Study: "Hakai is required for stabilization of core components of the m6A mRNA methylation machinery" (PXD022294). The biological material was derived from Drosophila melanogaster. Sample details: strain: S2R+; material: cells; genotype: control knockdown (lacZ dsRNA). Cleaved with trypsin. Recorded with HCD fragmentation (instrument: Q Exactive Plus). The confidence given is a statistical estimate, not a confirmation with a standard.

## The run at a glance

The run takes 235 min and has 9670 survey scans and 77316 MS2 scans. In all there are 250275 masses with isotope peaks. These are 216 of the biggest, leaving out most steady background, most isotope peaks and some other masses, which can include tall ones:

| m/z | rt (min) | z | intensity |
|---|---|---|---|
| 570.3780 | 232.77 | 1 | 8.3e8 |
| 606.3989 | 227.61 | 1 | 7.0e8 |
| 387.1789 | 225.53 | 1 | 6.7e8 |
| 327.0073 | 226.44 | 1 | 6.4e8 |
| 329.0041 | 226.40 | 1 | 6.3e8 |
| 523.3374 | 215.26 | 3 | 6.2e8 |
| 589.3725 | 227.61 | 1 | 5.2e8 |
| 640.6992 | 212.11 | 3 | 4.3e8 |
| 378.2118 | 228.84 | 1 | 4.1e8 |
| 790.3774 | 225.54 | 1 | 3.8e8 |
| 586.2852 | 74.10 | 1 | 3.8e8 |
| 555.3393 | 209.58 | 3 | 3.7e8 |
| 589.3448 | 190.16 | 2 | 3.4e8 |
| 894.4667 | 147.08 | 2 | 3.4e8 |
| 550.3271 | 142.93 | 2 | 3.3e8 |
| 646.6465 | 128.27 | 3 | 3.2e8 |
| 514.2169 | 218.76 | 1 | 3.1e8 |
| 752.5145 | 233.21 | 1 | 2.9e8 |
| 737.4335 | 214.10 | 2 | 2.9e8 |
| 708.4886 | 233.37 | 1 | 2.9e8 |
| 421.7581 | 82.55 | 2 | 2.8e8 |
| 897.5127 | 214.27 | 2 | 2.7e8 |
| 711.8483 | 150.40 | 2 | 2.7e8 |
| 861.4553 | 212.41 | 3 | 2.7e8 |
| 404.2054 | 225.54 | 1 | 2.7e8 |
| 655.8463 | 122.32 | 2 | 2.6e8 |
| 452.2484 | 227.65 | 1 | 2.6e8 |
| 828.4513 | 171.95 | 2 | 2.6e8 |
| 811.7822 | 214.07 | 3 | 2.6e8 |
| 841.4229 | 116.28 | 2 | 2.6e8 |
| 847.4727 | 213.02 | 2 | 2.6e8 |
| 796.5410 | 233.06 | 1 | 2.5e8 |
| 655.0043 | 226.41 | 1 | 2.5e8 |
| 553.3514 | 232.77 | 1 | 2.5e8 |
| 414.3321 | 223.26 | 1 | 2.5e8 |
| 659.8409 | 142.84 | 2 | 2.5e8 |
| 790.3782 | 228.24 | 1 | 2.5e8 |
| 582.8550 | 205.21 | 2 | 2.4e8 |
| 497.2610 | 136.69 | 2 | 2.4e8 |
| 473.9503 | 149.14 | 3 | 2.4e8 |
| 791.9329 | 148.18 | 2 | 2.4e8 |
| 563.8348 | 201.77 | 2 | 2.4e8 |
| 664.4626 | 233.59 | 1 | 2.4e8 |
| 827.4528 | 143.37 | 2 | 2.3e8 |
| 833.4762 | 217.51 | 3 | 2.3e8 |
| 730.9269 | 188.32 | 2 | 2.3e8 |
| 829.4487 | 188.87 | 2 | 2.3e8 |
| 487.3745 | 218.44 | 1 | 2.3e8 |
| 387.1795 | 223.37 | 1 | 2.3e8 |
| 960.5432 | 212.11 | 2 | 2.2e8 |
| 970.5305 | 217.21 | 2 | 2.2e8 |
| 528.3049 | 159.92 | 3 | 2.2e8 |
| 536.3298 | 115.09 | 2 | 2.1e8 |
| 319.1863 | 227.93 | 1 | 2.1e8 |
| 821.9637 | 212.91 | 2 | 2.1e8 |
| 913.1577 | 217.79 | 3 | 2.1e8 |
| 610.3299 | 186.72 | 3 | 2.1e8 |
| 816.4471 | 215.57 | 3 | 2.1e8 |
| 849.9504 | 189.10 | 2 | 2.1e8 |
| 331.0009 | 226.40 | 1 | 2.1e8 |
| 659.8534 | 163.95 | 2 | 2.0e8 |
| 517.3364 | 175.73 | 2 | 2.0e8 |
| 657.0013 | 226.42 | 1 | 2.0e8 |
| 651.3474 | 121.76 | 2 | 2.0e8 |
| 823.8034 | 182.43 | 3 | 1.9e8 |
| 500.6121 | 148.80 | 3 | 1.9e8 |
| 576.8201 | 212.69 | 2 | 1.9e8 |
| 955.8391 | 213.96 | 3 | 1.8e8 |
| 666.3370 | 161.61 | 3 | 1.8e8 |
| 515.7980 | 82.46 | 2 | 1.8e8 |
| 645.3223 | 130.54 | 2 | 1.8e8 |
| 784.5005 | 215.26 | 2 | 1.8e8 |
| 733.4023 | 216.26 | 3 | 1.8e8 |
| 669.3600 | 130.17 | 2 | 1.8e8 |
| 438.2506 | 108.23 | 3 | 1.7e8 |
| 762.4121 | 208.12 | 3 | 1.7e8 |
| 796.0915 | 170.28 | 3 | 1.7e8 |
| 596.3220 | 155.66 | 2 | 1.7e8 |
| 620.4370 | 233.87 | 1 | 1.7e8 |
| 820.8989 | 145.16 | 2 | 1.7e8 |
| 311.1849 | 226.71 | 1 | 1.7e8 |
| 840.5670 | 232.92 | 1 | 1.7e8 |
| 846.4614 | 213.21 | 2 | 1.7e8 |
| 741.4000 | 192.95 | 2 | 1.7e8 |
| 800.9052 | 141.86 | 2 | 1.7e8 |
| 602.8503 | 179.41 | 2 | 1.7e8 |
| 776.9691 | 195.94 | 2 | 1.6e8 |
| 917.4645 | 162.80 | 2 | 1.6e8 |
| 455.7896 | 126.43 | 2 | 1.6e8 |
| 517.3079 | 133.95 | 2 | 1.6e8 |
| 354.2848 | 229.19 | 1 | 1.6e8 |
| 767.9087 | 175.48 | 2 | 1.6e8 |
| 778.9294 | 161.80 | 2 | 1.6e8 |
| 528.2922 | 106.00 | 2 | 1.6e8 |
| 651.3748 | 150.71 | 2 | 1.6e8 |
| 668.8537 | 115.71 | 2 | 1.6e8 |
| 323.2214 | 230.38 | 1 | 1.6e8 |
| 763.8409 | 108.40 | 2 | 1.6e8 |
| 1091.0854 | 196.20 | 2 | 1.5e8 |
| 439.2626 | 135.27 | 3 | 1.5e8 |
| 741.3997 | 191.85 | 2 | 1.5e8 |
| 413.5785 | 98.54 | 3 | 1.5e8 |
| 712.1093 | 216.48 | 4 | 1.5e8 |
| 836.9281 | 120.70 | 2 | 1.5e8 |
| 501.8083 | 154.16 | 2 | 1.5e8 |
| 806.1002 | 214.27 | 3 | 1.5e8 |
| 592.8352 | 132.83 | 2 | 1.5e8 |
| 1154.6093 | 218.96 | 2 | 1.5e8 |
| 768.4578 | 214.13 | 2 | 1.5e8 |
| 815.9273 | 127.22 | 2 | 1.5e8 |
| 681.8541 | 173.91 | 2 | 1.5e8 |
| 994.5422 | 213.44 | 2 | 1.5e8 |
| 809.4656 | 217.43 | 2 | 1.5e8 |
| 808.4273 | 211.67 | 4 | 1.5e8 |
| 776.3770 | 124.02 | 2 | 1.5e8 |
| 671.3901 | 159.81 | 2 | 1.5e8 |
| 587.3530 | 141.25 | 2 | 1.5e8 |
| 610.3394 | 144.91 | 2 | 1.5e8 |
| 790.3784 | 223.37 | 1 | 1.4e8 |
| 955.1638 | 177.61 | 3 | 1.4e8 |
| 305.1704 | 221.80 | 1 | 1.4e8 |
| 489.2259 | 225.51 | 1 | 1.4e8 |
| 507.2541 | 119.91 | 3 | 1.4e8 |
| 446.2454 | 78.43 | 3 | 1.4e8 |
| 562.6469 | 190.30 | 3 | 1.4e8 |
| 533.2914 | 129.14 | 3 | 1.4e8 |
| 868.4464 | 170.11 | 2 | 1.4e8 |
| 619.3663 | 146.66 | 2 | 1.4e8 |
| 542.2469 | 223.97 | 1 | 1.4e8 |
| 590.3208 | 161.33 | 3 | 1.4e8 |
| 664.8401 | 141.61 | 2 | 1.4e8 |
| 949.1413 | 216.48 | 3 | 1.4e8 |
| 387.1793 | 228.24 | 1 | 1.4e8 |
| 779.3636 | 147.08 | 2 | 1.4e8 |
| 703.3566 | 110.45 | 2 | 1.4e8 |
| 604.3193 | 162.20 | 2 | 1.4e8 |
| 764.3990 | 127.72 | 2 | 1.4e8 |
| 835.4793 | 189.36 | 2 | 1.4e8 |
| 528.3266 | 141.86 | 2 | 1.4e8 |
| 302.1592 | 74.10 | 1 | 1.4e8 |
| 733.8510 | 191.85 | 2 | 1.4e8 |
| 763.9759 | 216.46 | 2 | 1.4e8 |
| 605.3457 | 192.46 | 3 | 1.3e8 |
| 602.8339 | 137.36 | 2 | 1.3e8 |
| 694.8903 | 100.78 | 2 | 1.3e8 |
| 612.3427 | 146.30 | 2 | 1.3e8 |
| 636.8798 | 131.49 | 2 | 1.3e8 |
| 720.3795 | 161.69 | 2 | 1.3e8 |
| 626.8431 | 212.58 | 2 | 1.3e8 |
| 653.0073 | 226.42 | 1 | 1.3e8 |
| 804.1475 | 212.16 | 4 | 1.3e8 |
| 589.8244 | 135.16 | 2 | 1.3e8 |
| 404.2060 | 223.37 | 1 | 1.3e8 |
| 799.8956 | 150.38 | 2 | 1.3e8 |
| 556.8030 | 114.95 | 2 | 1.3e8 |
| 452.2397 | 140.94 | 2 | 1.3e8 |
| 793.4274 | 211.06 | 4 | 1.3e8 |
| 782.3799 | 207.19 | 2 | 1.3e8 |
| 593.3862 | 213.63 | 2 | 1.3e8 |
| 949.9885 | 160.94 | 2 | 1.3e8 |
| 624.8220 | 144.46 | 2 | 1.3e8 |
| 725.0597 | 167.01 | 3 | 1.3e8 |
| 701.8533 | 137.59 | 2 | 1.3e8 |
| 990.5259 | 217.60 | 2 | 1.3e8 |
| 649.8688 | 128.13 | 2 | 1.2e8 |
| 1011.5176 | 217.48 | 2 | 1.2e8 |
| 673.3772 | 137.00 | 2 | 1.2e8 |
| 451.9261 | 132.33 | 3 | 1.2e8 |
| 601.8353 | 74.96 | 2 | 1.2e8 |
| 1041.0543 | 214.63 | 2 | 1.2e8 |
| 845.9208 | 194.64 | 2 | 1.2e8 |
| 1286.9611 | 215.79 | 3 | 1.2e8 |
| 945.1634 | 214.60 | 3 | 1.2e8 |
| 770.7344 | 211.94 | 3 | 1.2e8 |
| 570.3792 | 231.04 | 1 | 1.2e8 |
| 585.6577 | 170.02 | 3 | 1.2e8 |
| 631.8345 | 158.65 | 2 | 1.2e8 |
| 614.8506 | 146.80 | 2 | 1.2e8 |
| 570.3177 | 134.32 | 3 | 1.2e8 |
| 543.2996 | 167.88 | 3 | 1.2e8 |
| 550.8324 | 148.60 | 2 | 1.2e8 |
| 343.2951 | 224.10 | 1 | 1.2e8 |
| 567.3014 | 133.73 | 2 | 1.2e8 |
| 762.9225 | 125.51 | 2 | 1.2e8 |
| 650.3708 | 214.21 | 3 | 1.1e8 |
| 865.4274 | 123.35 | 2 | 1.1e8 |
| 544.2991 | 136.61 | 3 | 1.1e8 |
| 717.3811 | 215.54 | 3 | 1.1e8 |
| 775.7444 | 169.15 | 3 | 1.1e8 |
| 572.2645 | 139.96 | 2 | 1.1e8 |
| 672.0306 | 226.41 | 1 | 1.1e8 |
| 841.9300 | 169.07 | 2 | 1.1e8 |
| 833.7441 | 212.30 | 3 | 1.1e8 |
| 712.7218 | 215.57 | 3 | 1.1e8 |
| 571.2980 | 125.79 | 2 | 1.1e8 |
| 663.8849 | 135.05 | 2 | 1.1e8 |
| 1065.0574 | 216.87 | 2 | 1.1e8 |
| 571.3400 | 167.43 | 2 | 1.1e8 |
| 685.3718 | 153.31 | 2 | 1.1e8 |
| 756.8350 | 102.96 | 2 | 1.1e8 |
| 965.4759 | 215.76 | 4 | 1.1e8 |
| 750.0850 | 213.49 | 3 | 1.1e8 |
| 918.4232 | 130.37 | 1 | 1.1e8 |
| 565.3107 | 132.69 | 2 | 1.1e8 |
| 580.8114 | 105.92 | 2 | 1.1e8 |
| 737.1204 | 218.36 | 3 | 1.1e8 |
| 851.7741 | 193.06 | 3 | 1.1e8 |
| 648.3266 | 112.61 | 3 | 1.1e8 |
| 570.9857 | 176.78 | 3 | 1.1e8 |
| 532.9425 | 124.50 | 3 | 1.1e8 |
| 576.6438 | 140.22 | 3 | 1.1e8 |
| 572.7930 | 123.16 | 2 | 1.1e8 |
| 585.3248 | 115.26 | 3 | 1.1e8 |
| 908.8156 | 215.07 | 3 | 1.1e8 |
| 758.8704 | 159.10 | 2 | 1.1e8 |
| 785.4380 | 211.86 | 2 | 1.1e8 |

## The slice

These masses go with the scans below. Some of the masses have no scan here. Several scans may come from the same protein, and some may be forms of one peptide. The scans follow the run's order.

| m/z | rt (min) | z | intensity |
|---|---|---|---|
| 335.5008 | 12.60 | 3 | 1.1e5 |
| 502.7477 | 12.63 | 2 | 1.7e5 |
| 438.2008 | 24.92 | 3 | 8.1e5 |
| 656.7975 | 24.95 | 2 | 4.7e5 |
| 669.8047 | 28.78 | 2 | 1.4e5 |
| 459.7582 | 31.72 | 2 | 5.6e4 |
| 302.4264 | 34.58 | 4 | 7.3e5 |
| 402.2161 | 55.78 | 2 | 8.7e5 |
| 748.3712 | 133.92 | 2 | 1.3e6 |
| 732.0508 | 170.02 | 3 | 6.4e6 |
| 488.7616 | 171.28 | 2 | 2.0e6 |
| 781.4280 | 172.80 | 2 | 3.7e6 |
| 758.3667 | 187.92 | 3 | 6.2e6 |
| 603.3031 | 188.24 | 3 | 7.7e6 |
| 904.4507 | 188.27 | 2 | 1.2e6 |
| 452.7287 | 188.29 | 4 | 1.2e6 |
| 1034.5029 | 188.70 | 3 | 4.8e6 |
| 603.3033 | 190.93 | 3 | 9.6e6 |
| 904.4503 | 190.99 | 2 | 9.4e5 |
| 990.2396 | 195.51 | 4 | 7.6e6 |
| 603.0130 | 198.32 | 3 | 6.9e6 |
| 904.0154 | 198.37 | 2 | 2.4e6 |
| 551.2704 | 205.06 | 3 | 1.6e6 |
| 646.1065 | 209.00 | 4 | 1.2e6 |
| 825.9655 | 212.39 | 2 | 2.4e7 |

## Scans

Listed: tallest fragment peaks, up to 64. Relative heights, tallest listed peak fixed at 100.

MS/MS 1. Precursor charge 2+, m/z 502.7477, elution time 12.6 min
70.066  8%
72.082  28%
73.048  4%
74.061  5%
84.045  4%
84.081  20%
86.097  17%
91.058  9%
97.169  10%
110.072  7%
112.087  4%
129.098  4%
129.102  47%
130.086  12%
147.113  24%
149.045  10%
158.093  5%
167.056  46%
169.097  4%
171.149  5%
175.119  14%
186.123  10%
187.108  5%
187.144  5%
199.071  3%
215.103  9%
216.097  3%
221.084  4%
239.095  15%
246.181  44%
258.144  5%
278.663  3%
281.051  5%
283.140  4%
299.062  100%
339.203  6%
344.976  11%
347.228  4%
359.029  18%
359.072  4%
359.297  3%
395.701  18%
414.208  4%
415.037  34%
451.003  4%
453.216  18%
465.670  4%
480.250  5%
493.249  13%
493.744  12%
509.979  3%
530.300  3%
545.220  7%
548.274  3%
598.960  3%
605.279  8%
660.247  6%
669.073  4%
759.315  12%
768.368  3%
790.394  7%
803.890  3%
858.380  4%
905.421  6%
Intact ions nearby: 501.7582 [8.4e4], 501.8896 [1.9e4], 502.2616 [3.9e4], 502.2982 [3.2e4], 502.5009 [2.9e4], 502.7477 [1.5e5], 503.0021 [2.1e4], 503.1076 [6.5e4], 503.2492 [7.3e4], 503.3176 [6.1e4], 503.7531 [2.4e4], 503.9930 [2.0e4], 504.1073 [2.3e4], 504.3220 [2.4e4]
Matched peaks:
* 72.082 = imm. V
* 84.045 = imm. E-H2O
* 84.081 = imm. K-NH3
* 129.102 = y1-H2O
* 130.086 = y1-NH3
* 147.113 = y1
* 187.108 = a2
* 215.103 = b2
* 246.181 = y2
* 395.701 = y7++
* 453.216 = y8++
* 493.744 = prec-H2O++
* 605.279 = y5
* 759.315 = b7
* 790.394 = y7
* 858.380 = b8
* 905.421 = y8
Proposed peptides:
- VDGKDEDVK: 0.95
Source protein: Cytoplasmic FMR1-interacting protein (Cyfip, Q9VF87)

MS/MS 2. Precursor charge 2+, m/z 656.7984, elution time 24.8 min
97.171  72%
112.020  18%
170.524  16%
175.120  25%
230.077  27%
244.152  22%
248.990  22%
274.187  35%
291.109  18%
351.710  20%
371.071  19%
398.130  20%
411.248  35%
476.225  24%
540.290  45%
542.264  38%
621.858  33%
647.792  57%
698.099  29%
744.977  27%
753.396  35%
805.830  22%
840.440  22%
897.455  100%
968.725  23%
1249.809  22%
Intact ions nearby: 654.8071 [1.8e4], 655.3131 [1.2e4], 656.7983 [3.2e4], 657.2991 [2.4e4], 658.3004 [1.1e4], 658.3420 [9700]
Matched peaks:
* 175.120 = y1
* 230.077 = b3
* 274.187 = y2
* 398.130 = b5-H2O
* 411.248 = y3
* 540.290 = y4
* 542.264 = y10++
* 647.792 = prec-H2O++
* 753.396 = y6
* 840.440 = y7
* 897.455 = y8
Proposed peptides:
- GGDGEGSNVEHVR: 0.99
Source protein: Cytoplasmic FMR1-interacting protein (Cyfip, Q9VF87)

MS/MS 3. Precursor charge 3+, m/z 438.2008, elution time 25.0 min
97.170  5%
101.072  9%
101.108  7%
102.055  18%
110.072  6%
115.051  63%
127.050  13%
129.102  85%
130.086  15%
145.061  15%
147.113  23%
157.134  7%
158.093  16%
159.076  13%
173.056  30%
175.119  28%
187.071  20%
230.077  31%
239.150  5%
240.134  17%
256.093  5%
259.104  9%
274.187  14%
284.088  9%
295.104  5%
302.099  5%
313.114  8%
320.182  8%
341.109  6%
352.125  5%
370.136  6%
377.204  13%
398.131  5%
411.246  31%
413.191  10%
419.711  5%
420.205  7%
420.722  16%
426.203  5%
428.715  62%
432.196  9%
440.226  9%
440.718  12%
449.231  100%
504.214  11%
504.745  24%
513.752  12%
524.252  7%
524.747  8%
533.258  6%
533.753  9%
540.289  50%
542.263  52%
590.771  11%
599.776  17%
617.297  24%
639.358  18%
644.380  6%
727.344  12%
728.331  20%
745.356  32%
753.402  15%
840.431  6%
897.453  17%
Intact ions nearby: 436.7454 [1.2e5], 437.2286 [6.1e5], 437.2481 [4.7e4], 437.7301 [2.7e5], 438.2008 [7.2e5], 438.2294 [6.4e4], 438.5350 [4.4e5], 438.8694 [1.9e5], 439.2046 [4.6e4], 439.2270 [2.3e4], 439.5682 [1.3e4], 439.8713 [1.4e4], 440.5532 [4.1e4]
The same neutral mass as scan 2, at another charge and at about the same time. Shared peaks include that scan's y1, y2, y3, y4, y6, y7, y8 and y10++.
Matched peaks:
* 102.055 = imm. E
* 110.072 = imm. H
* 115.051 = b2
* 127.050 = internal GS-H2O
* 145.061 = internal GS
* 158.093 = y1-NH3
* 159.076 = internal GE-CO
* 173.056 = internal GD
* 175.119 = y1
* 187.071 = internal GE
* 230.077 = b3
* 259.104 = internal GSN
* 274.187 = y2
* 284.088 = internal DGE-H2O
* 302.099 = internal DGE
* 320.182 = y5++
* 377.204 = y6++
* 398.131 = b5-H2O
* 411.246 = y3
* 420.722 = y7++
* 432.196 = prec-H2O+++
* 440.226 = y8-H2O++
* 440.718 = y8-NH3++
* 449.231 = y8++
* 504.745 = y9-H2O++
* 513.752 = y9++
* 533.258 = y10-H2O++
* 533.753 = y10-NH3++
* 540.289 = y4
* 542.263 = y10++
* 590.771 = y11-H2O++
* 599.776 = y11++
* 639.358 = y5
* 753.402 = y6
* 840.431 = y7
* 897.453 = y8
Proposed peptides:
- GGDGEGSNVEHVR: 0.99
Source protein: Cytoplasmic FMR1-interacting protein (Cyfip, Q9VF87)

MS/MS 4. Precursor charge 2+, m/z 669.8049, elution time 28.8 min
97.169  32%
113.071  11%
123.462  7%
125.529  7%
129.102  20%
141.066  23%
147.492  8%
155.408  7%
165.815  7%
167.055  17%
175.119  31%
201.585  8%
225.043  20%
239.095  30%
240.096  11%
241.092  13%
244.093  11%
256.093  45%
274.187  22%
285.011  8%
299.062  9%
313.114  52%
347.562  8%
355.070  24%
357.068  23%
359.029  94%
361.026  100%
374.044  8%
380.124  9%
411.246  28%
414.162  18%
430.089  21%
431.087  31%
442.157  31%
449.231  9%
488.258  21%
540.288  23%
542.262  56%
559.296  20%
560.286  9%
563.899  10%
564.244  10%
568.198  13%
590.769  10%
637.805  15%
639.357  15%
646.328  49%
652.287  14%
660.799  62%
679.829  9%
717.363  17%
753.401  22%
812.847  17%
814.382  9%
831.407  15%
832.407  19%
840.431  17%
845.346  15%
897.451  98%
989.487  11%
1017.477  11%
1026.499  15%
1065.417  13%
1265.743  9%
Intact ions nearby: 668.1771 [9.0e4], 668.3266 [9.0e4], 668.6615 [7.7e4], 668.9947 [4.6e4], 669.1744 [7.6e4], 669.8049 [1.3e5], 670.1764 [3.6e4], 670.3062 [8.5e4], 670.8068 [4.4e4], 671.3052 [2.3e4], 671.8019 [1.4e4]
Compared with scan 2, this peptide measures about 26.01 Da heavier. Recurring here: scan 2's y1, y2, y3, y4, y6, y7, y8 and y10++. Shifted by that mass: scan 2's b3 to 256.093.
Matched peaks:
* 113.071 = a2
* 141.066 = b2
* 175.119 = y1
* 244.093 = internal GEG
* 256.093 = b3
* 274.187 = y2
* 313.114 = b4
* 411.246 = y3
* 414.162 = a5
* 442.157 = b5
* 449.231 = y8++
* 540.288 = y4
* 542.262 = y10++
* 568.198 = b7-H2O
* 590.769 = y11-H2O++
* 639.357 = y5
* 660.799 = prec-H2O++
* 753.401 = y6
* 840.431 = y7
* 897.451 = y8
* 1026.499 = y9
* 1065.417 = b11
Proposed peptides:
- [+26.0157]-GGDGEGSNVEHVR: 0.90
Source protein: Cytoplasmic FMR1-interacting protein (Cyfip, Q9VF87)

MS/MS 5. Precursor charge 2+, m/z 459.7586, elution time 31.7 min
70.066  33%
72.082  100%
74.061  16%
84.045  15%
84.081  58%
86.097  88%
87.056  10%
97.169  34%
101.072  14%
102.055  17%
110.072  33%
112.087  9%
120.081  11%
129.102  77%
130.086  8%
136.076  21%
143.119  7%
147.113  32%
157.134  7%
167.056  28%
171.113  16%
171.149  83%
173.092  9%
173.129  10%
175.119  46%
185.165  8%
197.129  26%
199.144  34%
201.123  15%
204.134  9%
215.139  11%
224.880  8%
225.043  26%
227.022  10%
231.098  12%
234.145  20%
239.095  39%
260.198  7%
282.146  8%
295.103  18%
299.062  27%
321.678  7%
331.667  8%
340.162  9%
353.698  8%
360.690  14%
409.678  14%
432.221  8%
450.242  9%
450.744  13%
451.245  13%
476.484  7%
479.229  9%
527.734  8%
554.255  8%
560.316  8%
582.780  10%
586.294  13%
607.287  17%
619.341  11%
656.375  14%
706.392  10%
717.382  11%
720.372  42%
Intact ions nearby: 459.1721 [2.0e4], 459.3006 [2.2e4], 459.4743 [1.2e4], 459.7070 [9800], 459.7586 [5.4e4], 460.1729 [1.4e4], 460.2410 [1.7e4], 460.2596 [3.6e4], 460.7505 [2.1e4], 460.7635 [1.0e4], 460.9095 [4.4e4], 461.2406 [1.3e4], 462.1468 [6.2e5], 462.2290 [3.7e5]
Matched peaks:
* 72.082 = imm. V
* 84.045 = imm. Q-NH3
* 84.081 = imm. K-NH3
* 86.097 = imm. L/I
* 87.056 = imm. N
* 101.072 = imm. Q
* 129.102 = y1-H2O
* 130.086 = y1-NH3
* 147.113 = y1
* 171.149 = a2
* 199.144 = b2
* 201.123 = y2-NH3
* 360.690 = y6++
* 451.245 = prec-NH3++
* 479.229 = y4
* 607.287 = y5
* 656.375 = y6-CH4SO
* 720.372 = y6
Proposed peptides:
- VVIQM[+15.9949]NAK: 0.50
Source protein: Protein aubergine (aub, O76922), if the peptide is right

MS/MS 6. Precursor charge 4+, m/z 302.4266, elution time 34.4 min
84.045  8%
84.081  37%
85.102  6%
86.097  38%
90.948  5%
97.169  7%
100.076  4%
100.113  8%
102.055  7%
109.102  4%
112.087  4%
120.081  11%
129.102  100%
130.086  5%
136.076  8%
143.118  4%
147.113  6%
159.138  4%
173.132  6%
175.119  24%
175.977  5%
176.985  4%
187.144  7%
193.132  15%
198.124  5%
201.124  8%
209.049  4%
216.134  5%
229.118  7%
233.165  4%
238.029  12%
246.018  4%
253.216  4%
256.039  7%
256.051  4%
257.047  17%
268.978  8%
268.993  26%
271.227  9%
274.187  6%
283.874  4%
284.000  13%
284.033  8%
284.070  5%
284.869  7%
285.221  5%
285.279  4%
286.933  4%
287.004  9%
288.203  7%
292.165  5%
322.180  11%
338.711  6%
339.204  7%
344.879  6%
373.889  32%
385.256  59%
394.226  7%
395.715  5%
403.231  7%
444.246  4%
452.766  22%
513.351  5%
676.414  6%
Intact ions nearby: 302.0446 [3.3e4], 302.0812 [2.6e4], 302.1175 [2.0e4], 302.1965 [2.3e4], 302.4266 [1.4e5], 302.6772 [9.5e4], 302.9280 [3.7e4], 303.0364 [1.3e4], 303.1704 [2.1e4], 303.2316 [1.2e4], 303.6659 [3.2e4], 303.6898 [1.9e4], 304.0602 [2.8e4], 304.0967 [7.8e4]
Matched peaks: -
Proposed peptides: unidentified

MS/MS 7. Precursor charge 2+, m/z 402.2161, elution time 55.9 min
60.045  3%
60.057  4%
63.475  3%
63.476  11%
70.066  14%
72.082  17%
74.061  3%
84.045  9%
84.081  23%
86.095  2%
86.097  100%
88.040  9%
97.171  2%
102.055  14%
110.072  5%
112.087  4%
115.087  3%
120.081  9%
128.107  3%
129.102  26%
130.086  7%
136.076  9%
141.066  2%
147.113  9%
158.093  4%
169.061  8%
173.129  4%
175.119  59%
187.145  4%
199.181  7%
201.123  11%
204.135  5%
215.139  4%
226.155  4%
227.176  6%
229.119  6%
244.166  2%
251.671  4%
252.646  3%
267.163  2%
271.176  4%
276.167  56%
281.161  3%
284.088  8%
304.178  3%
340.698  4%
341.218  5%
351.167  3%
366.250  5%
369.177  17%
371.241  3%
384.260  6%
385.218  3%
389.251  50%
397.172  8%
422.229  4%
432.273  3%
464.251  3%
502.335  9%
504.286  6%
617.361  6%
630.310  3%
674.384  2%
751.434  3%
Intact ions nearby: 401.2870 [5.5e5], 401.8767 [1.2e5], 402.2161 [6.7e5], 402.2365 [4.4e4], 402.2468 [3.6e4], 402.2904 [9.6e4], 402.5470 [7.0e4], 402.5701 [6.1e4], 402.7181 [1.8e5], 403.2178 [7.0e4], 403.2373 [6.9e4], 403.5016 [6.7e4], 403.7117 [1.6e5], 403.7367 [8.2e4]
Matched peaks:
* 74.061 = imm. T
* 84.045 = imm. E-H2O
* 86.097 = imm. L/I
* 88.040 = imm. D
* 102.055 = a1
* 112.087 = imm. R-NH3
* 158.093 = y1-NH3
* 169.061 = b2-H2O
* 175.119 = y1
* 187.145 = internal LT-CO
* 199.181 = internal LL-CO
* 201.123 = internal DL-CO
* 215.139 = internal LT
* 227.176 = internal LL
* 229.119 = internal DL
* 251.671 = y4++
* 276.167 = y2
* 284.088 = b3-H2O
* 371.241 = y3-H2O
* 389.251 = y3
* 397.172 = b4-H2O
* 502.335 = y4
* 617.361 = y5
* 674.384 = y6
Proposed peptides:
- EGDLLTR: 0.95
- EGDIITR: 0.05
Source protein: Cytoplasmic FMR1-interacting protein (Cyfip, Q9VF87)

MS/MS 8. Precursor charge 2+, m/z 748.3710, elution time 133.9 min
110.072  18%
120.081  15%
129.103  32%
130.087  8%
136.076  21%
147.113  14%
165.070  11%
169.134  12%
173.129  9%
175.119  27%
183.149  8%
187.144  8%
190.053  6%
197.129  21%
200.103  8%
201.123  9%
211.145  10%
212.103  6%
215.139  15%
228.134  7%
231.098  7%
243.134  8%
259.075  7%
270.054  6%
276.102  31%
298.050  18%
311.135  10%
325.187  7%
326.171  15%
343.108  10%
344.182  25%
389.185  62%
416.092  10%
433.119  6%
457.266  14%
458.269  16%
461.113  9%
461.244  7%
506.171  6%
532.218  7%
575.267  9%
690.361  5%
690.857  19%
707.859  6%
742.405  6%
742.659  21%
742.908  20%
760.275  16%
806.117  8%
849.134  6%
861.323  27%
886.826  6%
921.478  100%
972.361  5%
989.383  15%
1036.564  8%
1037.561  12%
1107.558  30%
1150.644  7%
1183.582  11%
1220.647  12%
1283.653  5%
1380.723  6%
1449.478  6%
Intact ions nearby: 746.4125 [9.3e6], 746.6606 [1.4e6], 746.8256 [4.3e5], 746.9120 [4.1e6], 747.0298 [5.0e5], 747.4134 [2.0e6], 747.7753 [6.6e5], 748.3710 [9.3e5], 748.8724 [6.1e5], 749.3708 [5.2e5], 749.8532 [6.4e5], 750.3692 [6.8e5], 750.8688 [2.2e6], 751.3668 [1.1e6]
Matched peaks:
* 136.076 = imm. Y
* 175.119 = y1
* 212.103 = b2-CH4SO
* 259.075 = b2-NH3
* 276.102 = b2
* 325.187 = b3-CH4SO
* 389.185 = b3
* 458.269 = y4-H2O
* 461.244 = y8++
* 575.267 = b4
* 921.478 = y8
* 1107.558 = y9
* 1220.647 = y10
Proposed peptides:
- M[+15.9949]QLWPGYQTSIR: 0.90
Source protein: Protein aubergine (aub, O76922)

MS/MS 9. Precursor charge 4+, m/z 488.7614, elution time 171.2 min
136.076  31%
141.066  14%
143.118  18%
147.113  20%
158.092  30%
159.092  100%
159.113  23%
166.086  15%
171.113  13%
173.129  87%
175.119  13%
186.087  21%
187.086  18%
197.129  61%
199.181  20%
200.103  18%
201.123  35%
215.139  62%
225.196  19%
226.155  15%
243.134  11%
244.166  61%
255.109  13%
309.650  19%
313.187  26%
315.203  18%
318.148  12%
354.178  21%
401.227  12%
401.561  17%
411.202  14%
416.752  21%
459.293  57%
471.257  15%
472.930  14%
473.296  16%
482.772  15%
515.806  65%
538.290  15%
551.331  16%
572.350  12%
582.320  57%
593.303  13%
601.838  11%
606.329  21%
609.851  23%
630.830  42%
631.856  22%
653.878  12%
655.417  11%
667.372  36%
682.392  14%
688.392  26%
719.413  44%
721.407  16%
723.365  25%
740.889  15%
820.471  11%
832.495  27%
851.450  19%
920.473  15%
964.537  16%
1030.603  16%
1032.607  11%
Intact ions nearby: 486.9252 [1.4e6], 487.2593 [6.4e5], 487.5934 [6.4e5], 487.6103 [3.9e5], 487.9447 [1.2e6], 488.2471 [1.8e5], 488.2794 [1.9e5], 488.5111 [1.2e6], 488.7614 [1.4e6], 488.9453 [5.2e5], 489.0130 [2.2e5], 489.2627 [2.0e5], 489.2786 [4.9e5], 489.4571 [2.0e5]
Matched peaks: -
Proposed peptides: unidentified
Some peaks fit a peptide that may have been co-isolated: NASVVM[+15.9949]AVAQLYHHVAPK/4 at m/z 488.51, with y1 147.113, b2 186.087, y2 244.166, y3 315.203, b5 471.257, y5 551.331, y6 688.392, y7 851.450, y8 964.537

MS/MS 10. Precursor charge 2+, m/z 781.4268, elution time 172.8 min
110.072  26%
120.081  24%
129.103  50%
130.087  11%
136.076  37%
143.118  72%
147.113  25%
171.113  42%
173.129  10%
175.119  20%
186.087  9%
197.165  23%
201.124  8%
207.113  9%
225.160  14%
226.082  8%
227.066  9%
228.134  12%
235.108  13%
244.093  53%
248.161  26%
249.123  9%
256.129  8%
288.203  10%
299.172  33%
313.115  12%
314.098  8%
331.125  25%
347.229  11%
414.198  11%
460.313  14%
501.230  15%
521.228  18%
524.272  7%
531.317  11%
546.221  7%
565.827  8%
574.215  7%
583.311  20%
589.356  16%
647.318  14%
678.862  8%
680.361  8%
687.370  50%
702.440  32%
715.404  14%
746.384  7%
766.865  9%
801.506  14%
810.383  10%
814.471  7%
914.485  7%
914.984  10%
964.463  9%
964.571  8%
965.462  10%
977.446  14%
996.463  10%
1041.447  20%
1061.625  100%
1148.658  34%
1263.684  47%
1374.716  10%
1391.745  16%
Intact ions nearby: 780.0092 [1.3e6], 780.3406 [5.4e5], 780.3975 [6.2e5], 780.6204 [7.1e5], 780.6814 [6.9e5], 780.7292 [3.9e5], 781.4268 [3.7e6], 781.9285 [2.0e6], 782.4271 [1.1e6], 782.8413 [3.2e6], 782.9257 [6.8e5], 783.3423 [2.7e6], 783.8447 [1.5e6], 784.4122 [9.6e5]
Matched peaks:
* 129.103 = y1-H2O
* 130.087 = y1-NH3
* 136.076 = imm. Y
* 143.118 = a2
* 147.113 = y1
* 171.113 = b2
* 173.129 = internal VT-CO
* 201.124 = internal VT
* 228.134 = internal VQ
* 244.093 = internal QD
* 248.161 = y2
* 299.172 = b3
* 313.115 = internal QDS-H2O
* 331.125 = internal QDS
* 347.229 = y3
* 414.198 = b4
* 460.313 = y4
* 501.230 = b5
* 531.317 = y9++
* 565.827 = y10-H2O++
* 589.356 = y5
* 687.370 = y12-H2O++
* 702.440 = y6
* 715.404 = internal PYVLEL
* 801.506 = y7
* 964.571 = y8
* 1061.625 = y9
* 1148.658 = y10
* 1263.684 = y11
* 1374.716 = y12-NH3
* 1391.745 = y12
Proposed peptides:
- AVQDSPYVLELVTK: 0.99
Source protein: Protein aubergine (aub, O76922)

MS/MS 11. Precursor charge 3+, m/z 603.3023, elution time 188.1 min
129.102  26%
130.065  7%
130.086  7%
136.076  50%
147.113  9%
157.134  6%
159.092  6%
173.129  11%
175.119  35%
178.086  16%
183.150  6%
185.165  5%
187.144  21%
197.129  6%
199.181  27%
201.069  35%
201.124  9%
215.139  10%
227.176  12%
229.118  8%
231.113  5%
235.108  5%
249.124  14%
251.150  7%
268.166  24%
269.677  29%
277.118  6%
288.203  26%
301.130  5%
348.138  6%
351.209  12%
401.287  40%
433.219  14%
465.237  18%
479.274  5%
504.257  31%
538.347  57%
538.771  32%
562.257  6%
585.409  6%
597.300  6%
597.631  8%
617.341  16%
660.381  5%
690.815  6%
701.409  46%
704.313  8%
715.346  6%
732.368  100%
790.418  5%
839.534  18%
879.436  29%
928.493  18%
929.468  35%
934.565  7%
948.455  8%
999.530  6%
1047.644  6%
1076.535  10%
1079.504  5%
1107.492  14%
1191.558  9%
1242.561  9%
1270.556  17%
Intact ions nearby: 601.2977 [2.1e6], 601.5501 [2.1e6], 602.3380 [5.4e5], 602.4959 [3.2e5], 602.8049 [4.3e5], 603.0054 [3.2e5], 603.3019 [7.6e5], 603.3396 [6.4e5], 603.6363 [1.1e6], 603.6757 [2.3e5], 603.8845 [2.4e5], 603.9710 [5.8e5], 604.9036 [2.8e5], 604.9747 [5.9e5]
Matched peaks:
* 136.076 = imm. Y
* 175.119 = y1
* 199.181 = internal IL-CO
* 201.124 = internal LD-CO
* 227.176 = internal IL
* 229.118 = internal LD
* 249.124 = internal FE-CO
* 251.150 = internal HI
* 269.677 = y4++
* 277.118 = internal FE
* 288.203 = y2
* 301.130 = internal YH
* 351.209 = y5++
* 401.287 = y3
* 433.219 = b3
* 465.237 = y6++
* 504.257 = b4
* 538.347 = y4
* 538.771 = y7++
* 597.300 = prec-H2O+++
* 597.631 = prec-NH3+++
* 617.341 = b5
* 701.409 = y5
* 704.313 = b10++
* 715.346 = b6-NH3
* 732.368 = b6
* 879.436 = b7
* 929.468 = y6
* 1076.535 = y7
* 1079.504 = a8
* 1107.492 = b8
* 1191.558 = y8
* 1242.561 = a9
* 1270.556 = b9
Proposed peptides:
- RFEALDFC[+125.0477]YHILR: 0.99
Source protein: Cytoplasmic FMR1-interacting protein (Cyfip, Q9VF87)

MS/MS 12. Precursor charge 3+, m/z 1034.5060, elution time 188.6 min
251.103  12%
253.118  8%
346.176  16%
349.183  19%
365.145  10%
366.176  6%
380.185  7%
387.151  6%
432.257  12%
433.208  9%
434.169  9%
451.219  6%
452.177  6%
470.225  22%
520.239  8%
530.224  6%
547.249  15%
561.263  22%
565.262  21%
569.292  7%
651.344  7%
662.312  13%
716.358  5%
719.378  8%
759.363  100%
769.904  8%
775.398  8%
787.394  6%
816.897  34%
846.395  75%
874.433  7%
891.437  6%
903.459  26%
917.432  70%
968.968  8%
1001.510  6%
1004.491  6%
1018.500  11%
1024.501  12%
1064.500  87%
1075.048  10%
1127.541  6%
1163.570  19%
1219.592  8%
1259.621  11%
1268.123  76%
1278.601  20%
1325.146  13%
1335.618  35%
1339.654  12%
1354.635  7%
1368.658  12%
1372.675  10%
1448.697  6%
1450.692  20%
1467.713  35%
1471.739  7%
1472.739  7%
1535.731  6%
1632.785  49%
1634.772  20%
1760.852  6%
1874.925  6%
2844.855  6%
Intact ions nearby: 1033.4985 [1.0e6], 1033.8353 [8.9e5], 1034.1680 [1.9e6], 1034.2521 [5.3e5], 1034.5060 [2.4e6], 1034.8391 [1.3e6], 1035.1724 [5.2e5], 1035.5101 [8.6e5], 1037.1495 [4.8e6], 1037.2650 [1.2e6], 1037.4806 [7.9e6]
Matched peaks: -
Proposed peptides: unknown

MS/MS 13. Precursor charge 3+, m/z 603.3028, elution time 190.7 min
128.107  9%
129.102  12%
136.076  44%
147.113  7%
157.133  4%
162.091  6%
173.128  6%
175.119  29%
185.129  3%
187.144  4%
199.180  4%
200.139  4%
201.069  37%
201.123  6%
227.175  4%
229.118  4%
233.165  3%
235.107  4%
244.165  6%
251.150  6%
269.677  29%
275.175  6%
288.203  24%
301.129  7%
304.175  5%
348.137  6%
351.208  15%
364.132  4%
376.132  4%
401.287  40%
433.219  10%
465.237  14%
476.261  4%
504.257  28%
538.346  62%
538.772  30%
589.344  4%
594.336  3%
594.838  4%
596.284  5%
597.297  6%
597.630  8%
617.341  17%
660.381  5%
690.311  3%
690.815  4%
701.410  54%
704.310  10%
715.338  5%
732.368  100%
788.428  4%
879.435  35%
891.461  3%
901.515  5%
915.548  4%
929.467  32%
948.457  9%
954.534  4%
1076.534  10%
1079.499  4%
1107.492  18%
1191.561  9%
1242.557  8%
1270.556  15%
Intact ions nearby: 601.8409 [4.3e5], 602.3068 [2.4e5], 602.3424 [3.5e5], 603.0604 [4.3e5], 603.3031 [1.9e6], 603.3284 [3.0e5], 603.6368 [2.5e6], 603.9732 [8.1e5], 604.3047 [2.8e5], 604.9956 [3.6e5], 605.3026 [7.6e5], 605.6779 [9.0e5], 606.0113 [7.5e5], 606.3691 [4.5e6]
Same precursor as scan 11, but 3 min later. The peaks in common include scan 11's y4++, y5, y5++, y6, y6++, y7, y7++ and y8.
Matched peaks:
* 136.076 = imm. Y
* 157.133 = internal AL-CO
* 175.119 = y1
* 185.129 = internal AL
* 199.180 = internal IL-CO
* 201.123 = internal LD-CO
* 227.175 = internal IL
* 229.118 = internal LD
* 251.150 = internal HI
* 269.677 = y4++
* 288.203 = y2
* 301.129 = internal YH
* 304.175 = b2
* 348.137 = internal FC[+125.0477]-CO
* 351.208 = y5++
* 376.132 = internal FC[+125.0477]
* 401.287 = y3
* 433.219 = b3
* 465.237 = y6++
* 476.261 = a4
* 504.257 = b4
* 538.346 = y4
* 538.772 = y7++
* 589.344 = a5
* 596.284 = y8++
* 597.297 = prec-H2O+++
* 597.630 = prec-NH3+++
* 617.341 = b5
* 701.410 = y5
* 704.310 = b10++
* 715.338 = b6-NH3
* 732.368 = b6
* 879.435 = b7
* 929.467 = y6
* 1076.534 = y7
* 1079.499 = a8
* 1107.492 = b8
* 1191.561 = y8
* 1242.557 = a9
* 1270.556 = b9
Proposed peptides:
- RFEALDFC[+125.0477]YHILR: 0.99
Source protein: Cytoplasmic FMR1-interacting protein (Cyfip, Q9VF87)

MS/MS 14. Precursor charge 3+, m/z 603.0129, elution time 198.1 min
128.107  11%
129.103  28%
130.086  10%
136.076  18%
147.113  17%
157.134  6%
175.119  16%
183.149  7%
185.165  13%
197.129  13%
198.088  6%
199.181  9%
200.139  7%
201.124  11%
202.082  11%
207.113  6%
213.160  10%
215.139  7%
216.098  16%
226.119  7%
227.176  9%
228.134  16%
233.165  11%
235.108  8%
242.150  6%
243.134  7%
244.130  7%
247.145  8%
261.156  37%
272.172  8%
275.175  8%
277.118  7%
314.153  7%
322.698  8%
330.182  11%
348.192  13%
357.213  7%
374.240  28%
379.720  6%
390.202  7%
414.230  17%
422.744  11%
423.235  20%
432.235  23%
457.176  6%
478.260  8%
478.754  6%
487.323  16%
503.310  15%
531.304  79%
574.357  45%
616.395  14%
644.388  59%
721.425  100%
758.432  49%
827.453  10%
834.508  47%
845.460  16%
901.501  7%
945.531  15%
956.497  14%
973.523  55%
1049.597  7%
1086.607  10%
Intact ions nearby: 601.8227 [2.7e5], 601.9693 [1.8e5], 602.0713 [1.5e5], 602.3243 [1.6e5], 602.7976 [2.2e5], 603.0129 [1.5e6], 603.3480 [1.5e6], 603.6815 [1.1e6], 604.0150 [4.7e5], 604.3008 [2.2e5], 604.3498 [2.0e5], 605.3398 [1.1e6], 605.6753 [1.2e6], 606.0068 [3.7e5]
Matched peaks:
* 129.103 = y1-H2O
* 130.086 = y1-NH3
* 147.113 = y1
* 185.165 = internal VL-CO
* 198.088 = internal SQ-H2O
* 199.181 = internal IL-CO
* 200.139 = internal QV-CO
* 201.124 = internal SI
* 202.082 = internal NS
* 207.113 = internal FS-CO
* 213.160 = internal VL
* 216.098 = internal SQ
* 227.176 = internal IL
* 228.134 = internal QV
* 235.108 = internal FS
* 242.150 = internal QI
* 244.130 = y2-NH3
* 261.156 = y2
* 322.698 = b5++
* 330.182 = internal IFS-H2O
* 348.192 = internal IFS
* 357.213 = y3-NH3
* 374.240 = y3
* 379.720 = b6++
* 414.230 = b3-H2O
* 423.235 = b7++
* 432.235 = b3
* 478.260 = b8-H2O++
* 478.754 = b8-NH3++
* 487.323 = y4
* 503.310 = a4
* 531.304 = b4
* 574.357 = y5
* 616.395 = a5
* 644.388 = b5
* 721.425 = y6
* 758.432 = b6
* 827.453 = b7-H2O
* 834.508 = y7
* 845.460 = b7
* 945.531 = a8
* 956.497 = b8-NH3
* 973.523 = b8
* 1049.597 = y9
* 1086.607 = b9
Proposed peptides:
- RFQVLNSQIFSILNK: 0.99
Source protein: Cytoplasmic FMR1-interacting protein (Cyfip, Q9VF87)

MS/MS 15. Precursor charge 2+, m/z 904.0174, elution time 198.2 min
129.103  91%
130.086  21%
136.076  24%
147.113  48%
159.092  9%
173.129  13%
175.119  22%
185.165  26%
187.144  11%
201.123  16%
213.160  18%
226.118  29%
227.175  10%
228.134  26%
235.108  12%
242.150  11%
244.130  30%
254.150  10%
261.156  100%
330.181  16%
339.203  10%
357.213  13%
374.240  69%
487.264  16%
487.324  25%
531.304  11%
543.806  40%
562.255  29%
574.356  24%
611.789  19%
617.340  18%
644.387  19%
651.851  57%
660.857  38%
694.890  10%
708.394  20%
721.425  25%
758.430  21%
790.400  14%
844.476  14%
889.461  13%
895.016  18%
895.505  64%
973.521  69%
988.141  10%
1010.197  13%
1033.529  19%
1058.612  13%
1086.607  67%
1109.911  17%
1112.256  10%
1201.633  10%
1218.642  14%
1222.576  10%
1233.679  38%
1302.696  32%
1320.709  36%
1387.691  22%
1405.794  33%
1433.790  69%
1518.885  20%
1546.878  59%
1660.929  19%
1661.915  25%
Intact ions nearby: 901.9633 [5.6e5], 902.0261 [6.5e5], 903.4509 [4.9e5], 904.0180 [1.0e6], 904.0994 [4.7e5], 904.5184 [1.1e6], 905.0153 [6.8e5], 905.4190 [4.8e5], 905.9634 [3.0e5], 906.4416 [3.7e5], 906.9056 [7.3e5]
Same neutral mass as scan 14, at another charge and at about the same time. Recurring here: scan 14's b8, b9, y1, y2, y3, y4, y5 and y6.
Matched peaks:
* 129.103 = y1-H2O
* 130.086 = y1-NH3
* 147.113 = y1
* 173.129 = internal SI-CO
* 185.165 = internal VL-CO
* 201.123 = internal SI
* 213.160 = internal VL
* 227.175 = internal IL
* 228.134 = internal QV
* 235.108 = internal FS
* 242.150 = internal QI
* 244.130 = y2-NH3
* 261.156 = y2
* 357.213 = y3-NH3
* 374.240 = y3
* 487.264 = b8++
* 487.324 = y4
* 531.304 = b4
* 543.806 = b9++
* 574.356 = y5
* 617.340 = b10++
* 644.387 = b5
* 651.851 = b11-H2O++
* 660.857 = b11++
* 708.394 = b12-H2O++
* 721.425 = y6
* 758.430 = b6
* 895.016 = prec-H2O++
* 895.505 = prec-NH3++
* 973.521 = b8
* 1058.612 = a9
* 1086.607 = b9
* 1233.679 = b10
* 1302.696 = b11-H2O
* 1320.709 = b11
* 1405.794 = a12
* 1433.790 = b12
* 1518.885 = a13
* 1546.878 = b13
* 1660.929 = b14
Proposed peptides:
- RFQVLNSQIFSILNK: 0.99
Source protein: Cytoplasmic FMR1-interacting protein (Cyfip, Q9VF87)

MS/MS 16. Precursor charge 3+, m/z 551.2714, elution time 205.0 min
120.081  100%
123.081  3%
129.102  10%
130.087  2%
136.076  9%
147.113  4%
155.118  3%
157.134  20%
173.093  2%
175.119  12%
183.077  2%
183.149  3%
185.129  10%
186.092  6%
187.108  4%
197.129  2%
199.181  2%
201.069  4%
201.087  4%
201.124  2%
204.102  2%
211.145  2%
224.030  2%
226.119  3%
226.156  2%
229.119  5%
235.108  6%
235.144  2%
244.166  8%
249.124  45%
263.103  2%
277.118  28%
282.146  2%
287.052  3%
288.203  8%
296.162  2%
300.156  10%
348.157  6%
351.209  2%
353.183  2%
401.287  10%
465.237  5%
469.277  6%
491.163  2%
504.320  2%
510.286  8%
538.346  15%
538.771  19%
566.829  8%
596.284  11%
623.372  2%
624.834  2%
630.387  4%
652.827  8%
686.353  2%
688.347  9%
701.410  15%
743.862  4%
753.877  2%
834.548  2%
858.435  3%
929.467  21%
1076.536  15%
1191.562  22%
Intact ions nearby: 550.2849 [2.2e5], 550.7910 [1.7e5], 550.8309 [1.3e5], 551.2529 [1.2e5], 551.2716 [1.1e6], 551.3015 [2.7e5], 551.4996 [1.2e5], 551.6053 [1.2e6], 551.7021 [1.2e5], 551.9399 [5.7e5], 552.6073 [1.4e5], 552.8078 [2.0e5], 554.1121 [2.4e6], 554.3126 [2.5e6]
Compared with scan 11, this peptide measures about 156.09 Da lighter. The peaks in common include that scan's y4, y5, y5++, y6, y6++, y7, y7++ and y8. Moved by the same mass: scan 11's b3 to 277.118 (b2 here), b4 to 348.157 (b3 here).
Matched peaks:
* 120.081 = imm. F
* 136.076 = imm. Y
* 157.134 = internal AL-CO
* 173.093 = internal EA-CO
* 175.119 = y1
* 183.077 = internal EA-H2O
* 185.129 = internal AL
* 201.087 = internal EA
* 201.124 = internal LD-CO
* 229.119 = internal LD
* 235.108 = internal DF-CO
* 249.124 = a2
* 263.103 = internal DF
* 277.118 = b2
* 288.203 = y2
* 300.156 = internal ALD
* 348.157 = b3
* 351.209 = y5++
* 401.287 = y3
* 465.237 = y6++
* 491.163 = internal DFC[+125.0477]
* 538.346 = y4
* 538.771 = y7++
* 596.284 = y8++
* 652.827 = y9++
* 688.347 = y10++
* 701.410 = y5
* 743.862 = y11-H2O++
* 929.467 = y6
* 1076.536 = y7
* 1191.562 = y8
Proposed peptides:
- FEALDFC[+125.0477]YHILR: 0.99
Source protein: Cytoplasmic FMR1-interacting protein (Cyfip, Q9VF87)

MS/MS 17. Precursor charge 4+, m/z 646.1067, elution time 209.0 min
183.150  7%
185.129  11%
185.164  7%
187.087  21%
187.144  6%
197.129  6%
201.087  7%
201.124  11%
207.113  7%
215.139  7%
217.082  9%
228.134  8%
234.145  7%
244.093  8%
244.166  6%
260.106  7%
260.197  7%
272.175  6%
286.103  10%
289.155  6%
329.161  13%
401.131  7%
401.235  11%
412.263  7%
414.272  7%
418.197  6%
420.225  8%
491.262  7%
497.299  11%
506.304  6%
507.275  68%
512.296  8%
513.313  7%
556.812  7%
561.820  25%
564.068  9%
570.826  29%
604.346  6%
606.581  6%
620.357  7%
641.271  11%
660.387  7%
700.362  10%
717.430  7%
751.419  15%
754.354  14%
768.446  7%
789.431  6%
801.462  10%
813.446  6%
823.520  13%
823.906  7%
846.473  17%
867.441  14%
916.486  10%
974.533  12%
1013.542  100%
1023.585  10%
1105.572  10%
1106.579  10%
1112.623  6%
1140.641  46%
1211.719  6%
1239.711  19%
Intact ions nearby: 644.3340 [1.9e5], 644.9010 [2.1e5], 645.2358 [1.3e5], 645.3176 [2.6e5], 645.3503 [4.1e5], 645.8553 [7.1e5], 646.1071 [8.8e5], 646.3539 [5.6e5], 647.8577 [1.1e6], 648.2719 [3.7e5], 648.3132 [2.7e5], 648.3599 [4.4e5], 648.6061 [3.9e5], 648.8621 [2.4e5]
Matched peaks: -
Proposed peptides: no reliable match

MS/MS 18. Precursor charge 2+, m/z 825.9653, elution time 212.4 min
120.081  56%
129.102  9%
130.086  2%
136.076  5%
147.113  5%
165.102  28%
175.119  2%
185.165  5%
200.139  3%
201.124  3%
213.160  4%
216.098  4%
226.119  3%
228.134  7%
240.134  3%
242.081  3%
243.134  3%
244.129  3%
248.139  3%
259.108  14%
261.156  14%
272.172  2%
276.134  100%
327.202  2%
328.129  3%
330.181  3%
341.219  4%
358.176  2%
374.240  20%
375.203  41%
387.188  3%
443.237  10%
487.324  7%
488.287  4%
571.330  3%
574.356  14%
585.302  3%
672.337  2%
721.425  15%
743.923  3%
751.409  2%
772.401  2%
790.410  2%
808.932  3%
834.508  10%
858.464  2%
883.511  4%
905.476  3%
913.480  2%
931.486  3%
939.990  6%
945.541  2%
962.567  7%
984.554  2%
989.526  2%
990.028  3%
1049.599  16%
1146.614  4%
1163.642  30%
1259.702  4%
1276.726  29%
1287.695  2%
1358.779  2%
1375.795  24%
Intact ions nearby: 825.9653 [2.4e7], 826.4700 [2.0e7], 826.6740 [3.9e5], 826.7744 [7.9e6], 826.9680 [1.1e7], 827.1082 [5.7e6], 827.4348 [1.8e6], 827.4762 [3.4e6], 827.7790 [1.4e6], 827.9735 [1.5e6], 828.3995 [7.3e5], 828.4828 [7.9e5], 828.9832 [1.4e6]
Relative to scan 14, this peptide measures about 156.10 Da lighter. The peaks in common include scan 14's y1, y2, y3, y4, y5, y6, y7 and y9. Shifted by that mass: that scan's b3 to 276.134 (b2 here), b4 to 375.203 (b3 here), b5 to 488.287 (b4 here).
Matched peaks:
* 120.081 = imm. F
* 129.102 = y1-H2O
* 130.086 = y1-NH3
* 147.113 = y1
* 185.165 = internal VL-CO
* 200.139 = internal QV-CO
* 201.124 = internal SI
* 213.160 = internal VL
* 216.098 = internal SQ
* 228.134 = internal QV
* 244.129 = y2-NH3
* 248.139 = a2
* 259.108 = b2-NH3
* 261.156 = y2
* 276.134 = b2
* 327.202 = internal VLN
* 341.219 = internal QVL
* 358.176 = b3-NH3
* 374.240 = y3
* 375.203 = b3
* 487.324 = y4
* 488.287 = b4
* 574.356 = y5
* 585.302 = b5-NH3
* 672.337 = b6-NH3
* 721.425 = y6
* 743.923 = y13-NH3++
* 834.508 = y7
* 913.480 = b8-NH3
* 945.541 = y8-NH3
* 962.567 = y8
* 1049.599 = y9
* 1163.642 = y10
* 1276.726 = y11
* 1358.779 = y12-NH3
* 1375.795 = y12
Proposed peptides:
- FQVLNSQIFSILNK: 0.99
Source protein: Cytoplasmic FMR1-interacting protein (Cyfip, Q9VF87)
Likely also present: GSLEIVYVDYENIVNVVKPGNR/3 at m/z 826.44, with y1 175.119, b4 387.188, y4 443.237, y5 571.330, y8 883.511

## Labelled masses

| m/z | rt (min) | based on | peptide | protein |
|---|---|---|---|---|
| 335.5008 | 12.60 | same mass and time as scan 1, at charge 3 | VDGKDEDVK | Cyfip |
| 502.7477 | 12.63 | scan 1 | VDGKDEDVK | Cyfip |
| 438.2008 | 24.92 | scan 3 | GGDGEGSNVEHVR | Cyfip |
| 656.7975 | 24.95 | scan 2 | GGDGEGSNVEHVR | Cyfip |
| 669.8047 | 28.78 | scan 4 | [+26.0157]-GGDGEGSNVEHVR | Cyfip |
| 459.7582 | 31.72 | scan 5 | VVIQM[+15.9949]NAK (uncertain) | aub, if the peptide is right |
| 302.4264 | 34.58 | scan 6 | unassigned | - |
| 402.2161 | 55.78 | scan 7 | EGDLLTR | Cyfip |
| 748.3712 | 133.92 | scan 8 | M[+15.9949]QLWPGYQTSIR | aub |
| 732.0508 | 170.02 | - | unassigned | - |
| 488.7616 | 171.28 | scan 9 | unassigned | - |
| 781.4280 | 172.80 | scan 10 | AVQDSPYVLELVTK | aub |
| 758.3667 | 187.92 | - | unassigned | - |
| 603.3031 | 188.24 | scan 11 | RFEALDFC[+125.0477]YHILR | Cyfip |
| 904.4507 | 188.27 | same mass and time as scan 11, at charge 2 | RFEALDFC[+125.0477]YHILR | Cyfip |
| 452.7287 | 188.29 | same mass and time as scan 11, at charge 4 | RFEALDFC[+125.0477]YHILR | Cyfip |
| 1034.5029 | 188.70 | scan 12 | unassigned | - |
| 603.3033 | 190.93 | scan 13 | RFEALDFC[+125.0477]YHILR | Cyfip |
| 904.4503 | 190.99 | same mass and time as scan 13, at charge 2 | RFEALDFC[+125.0477]YHILR | Cyfip |
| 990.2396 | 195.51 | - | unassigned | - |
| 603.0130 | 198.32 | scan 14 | RFQVLNSQIFSILNK | Cyfip |
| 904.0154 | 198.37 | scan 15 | RFQVLNSQIFSILNK | Cyfip |
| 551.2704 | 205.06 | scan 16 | FEALDFC[+125.0477]YHILR | Cyfip |
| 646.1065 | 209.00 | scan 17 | unassigned | - |
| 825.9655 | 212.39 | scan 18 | FQVLNSQIFSILNK | Cyfip |

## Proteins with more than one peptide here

- Scans 1, 2, 3, 4, 7, 11, 13, 14, 15, 16 and 18: 7 peptides of Cytoplasmic FMR1-interacting protein (Cyfip, Q9VF87). These scans cover residues 1099-1105, 1195-1207, 1211-1219, 1232-1246 and 1250-1262 of its 1291 residues.
- Scans 8 and 10: 2 peptides of Protein aubergine (aub, O76922). These scans cover residues 174-187 and 249-260 of its 866 residues. Scan 5 may belong here too.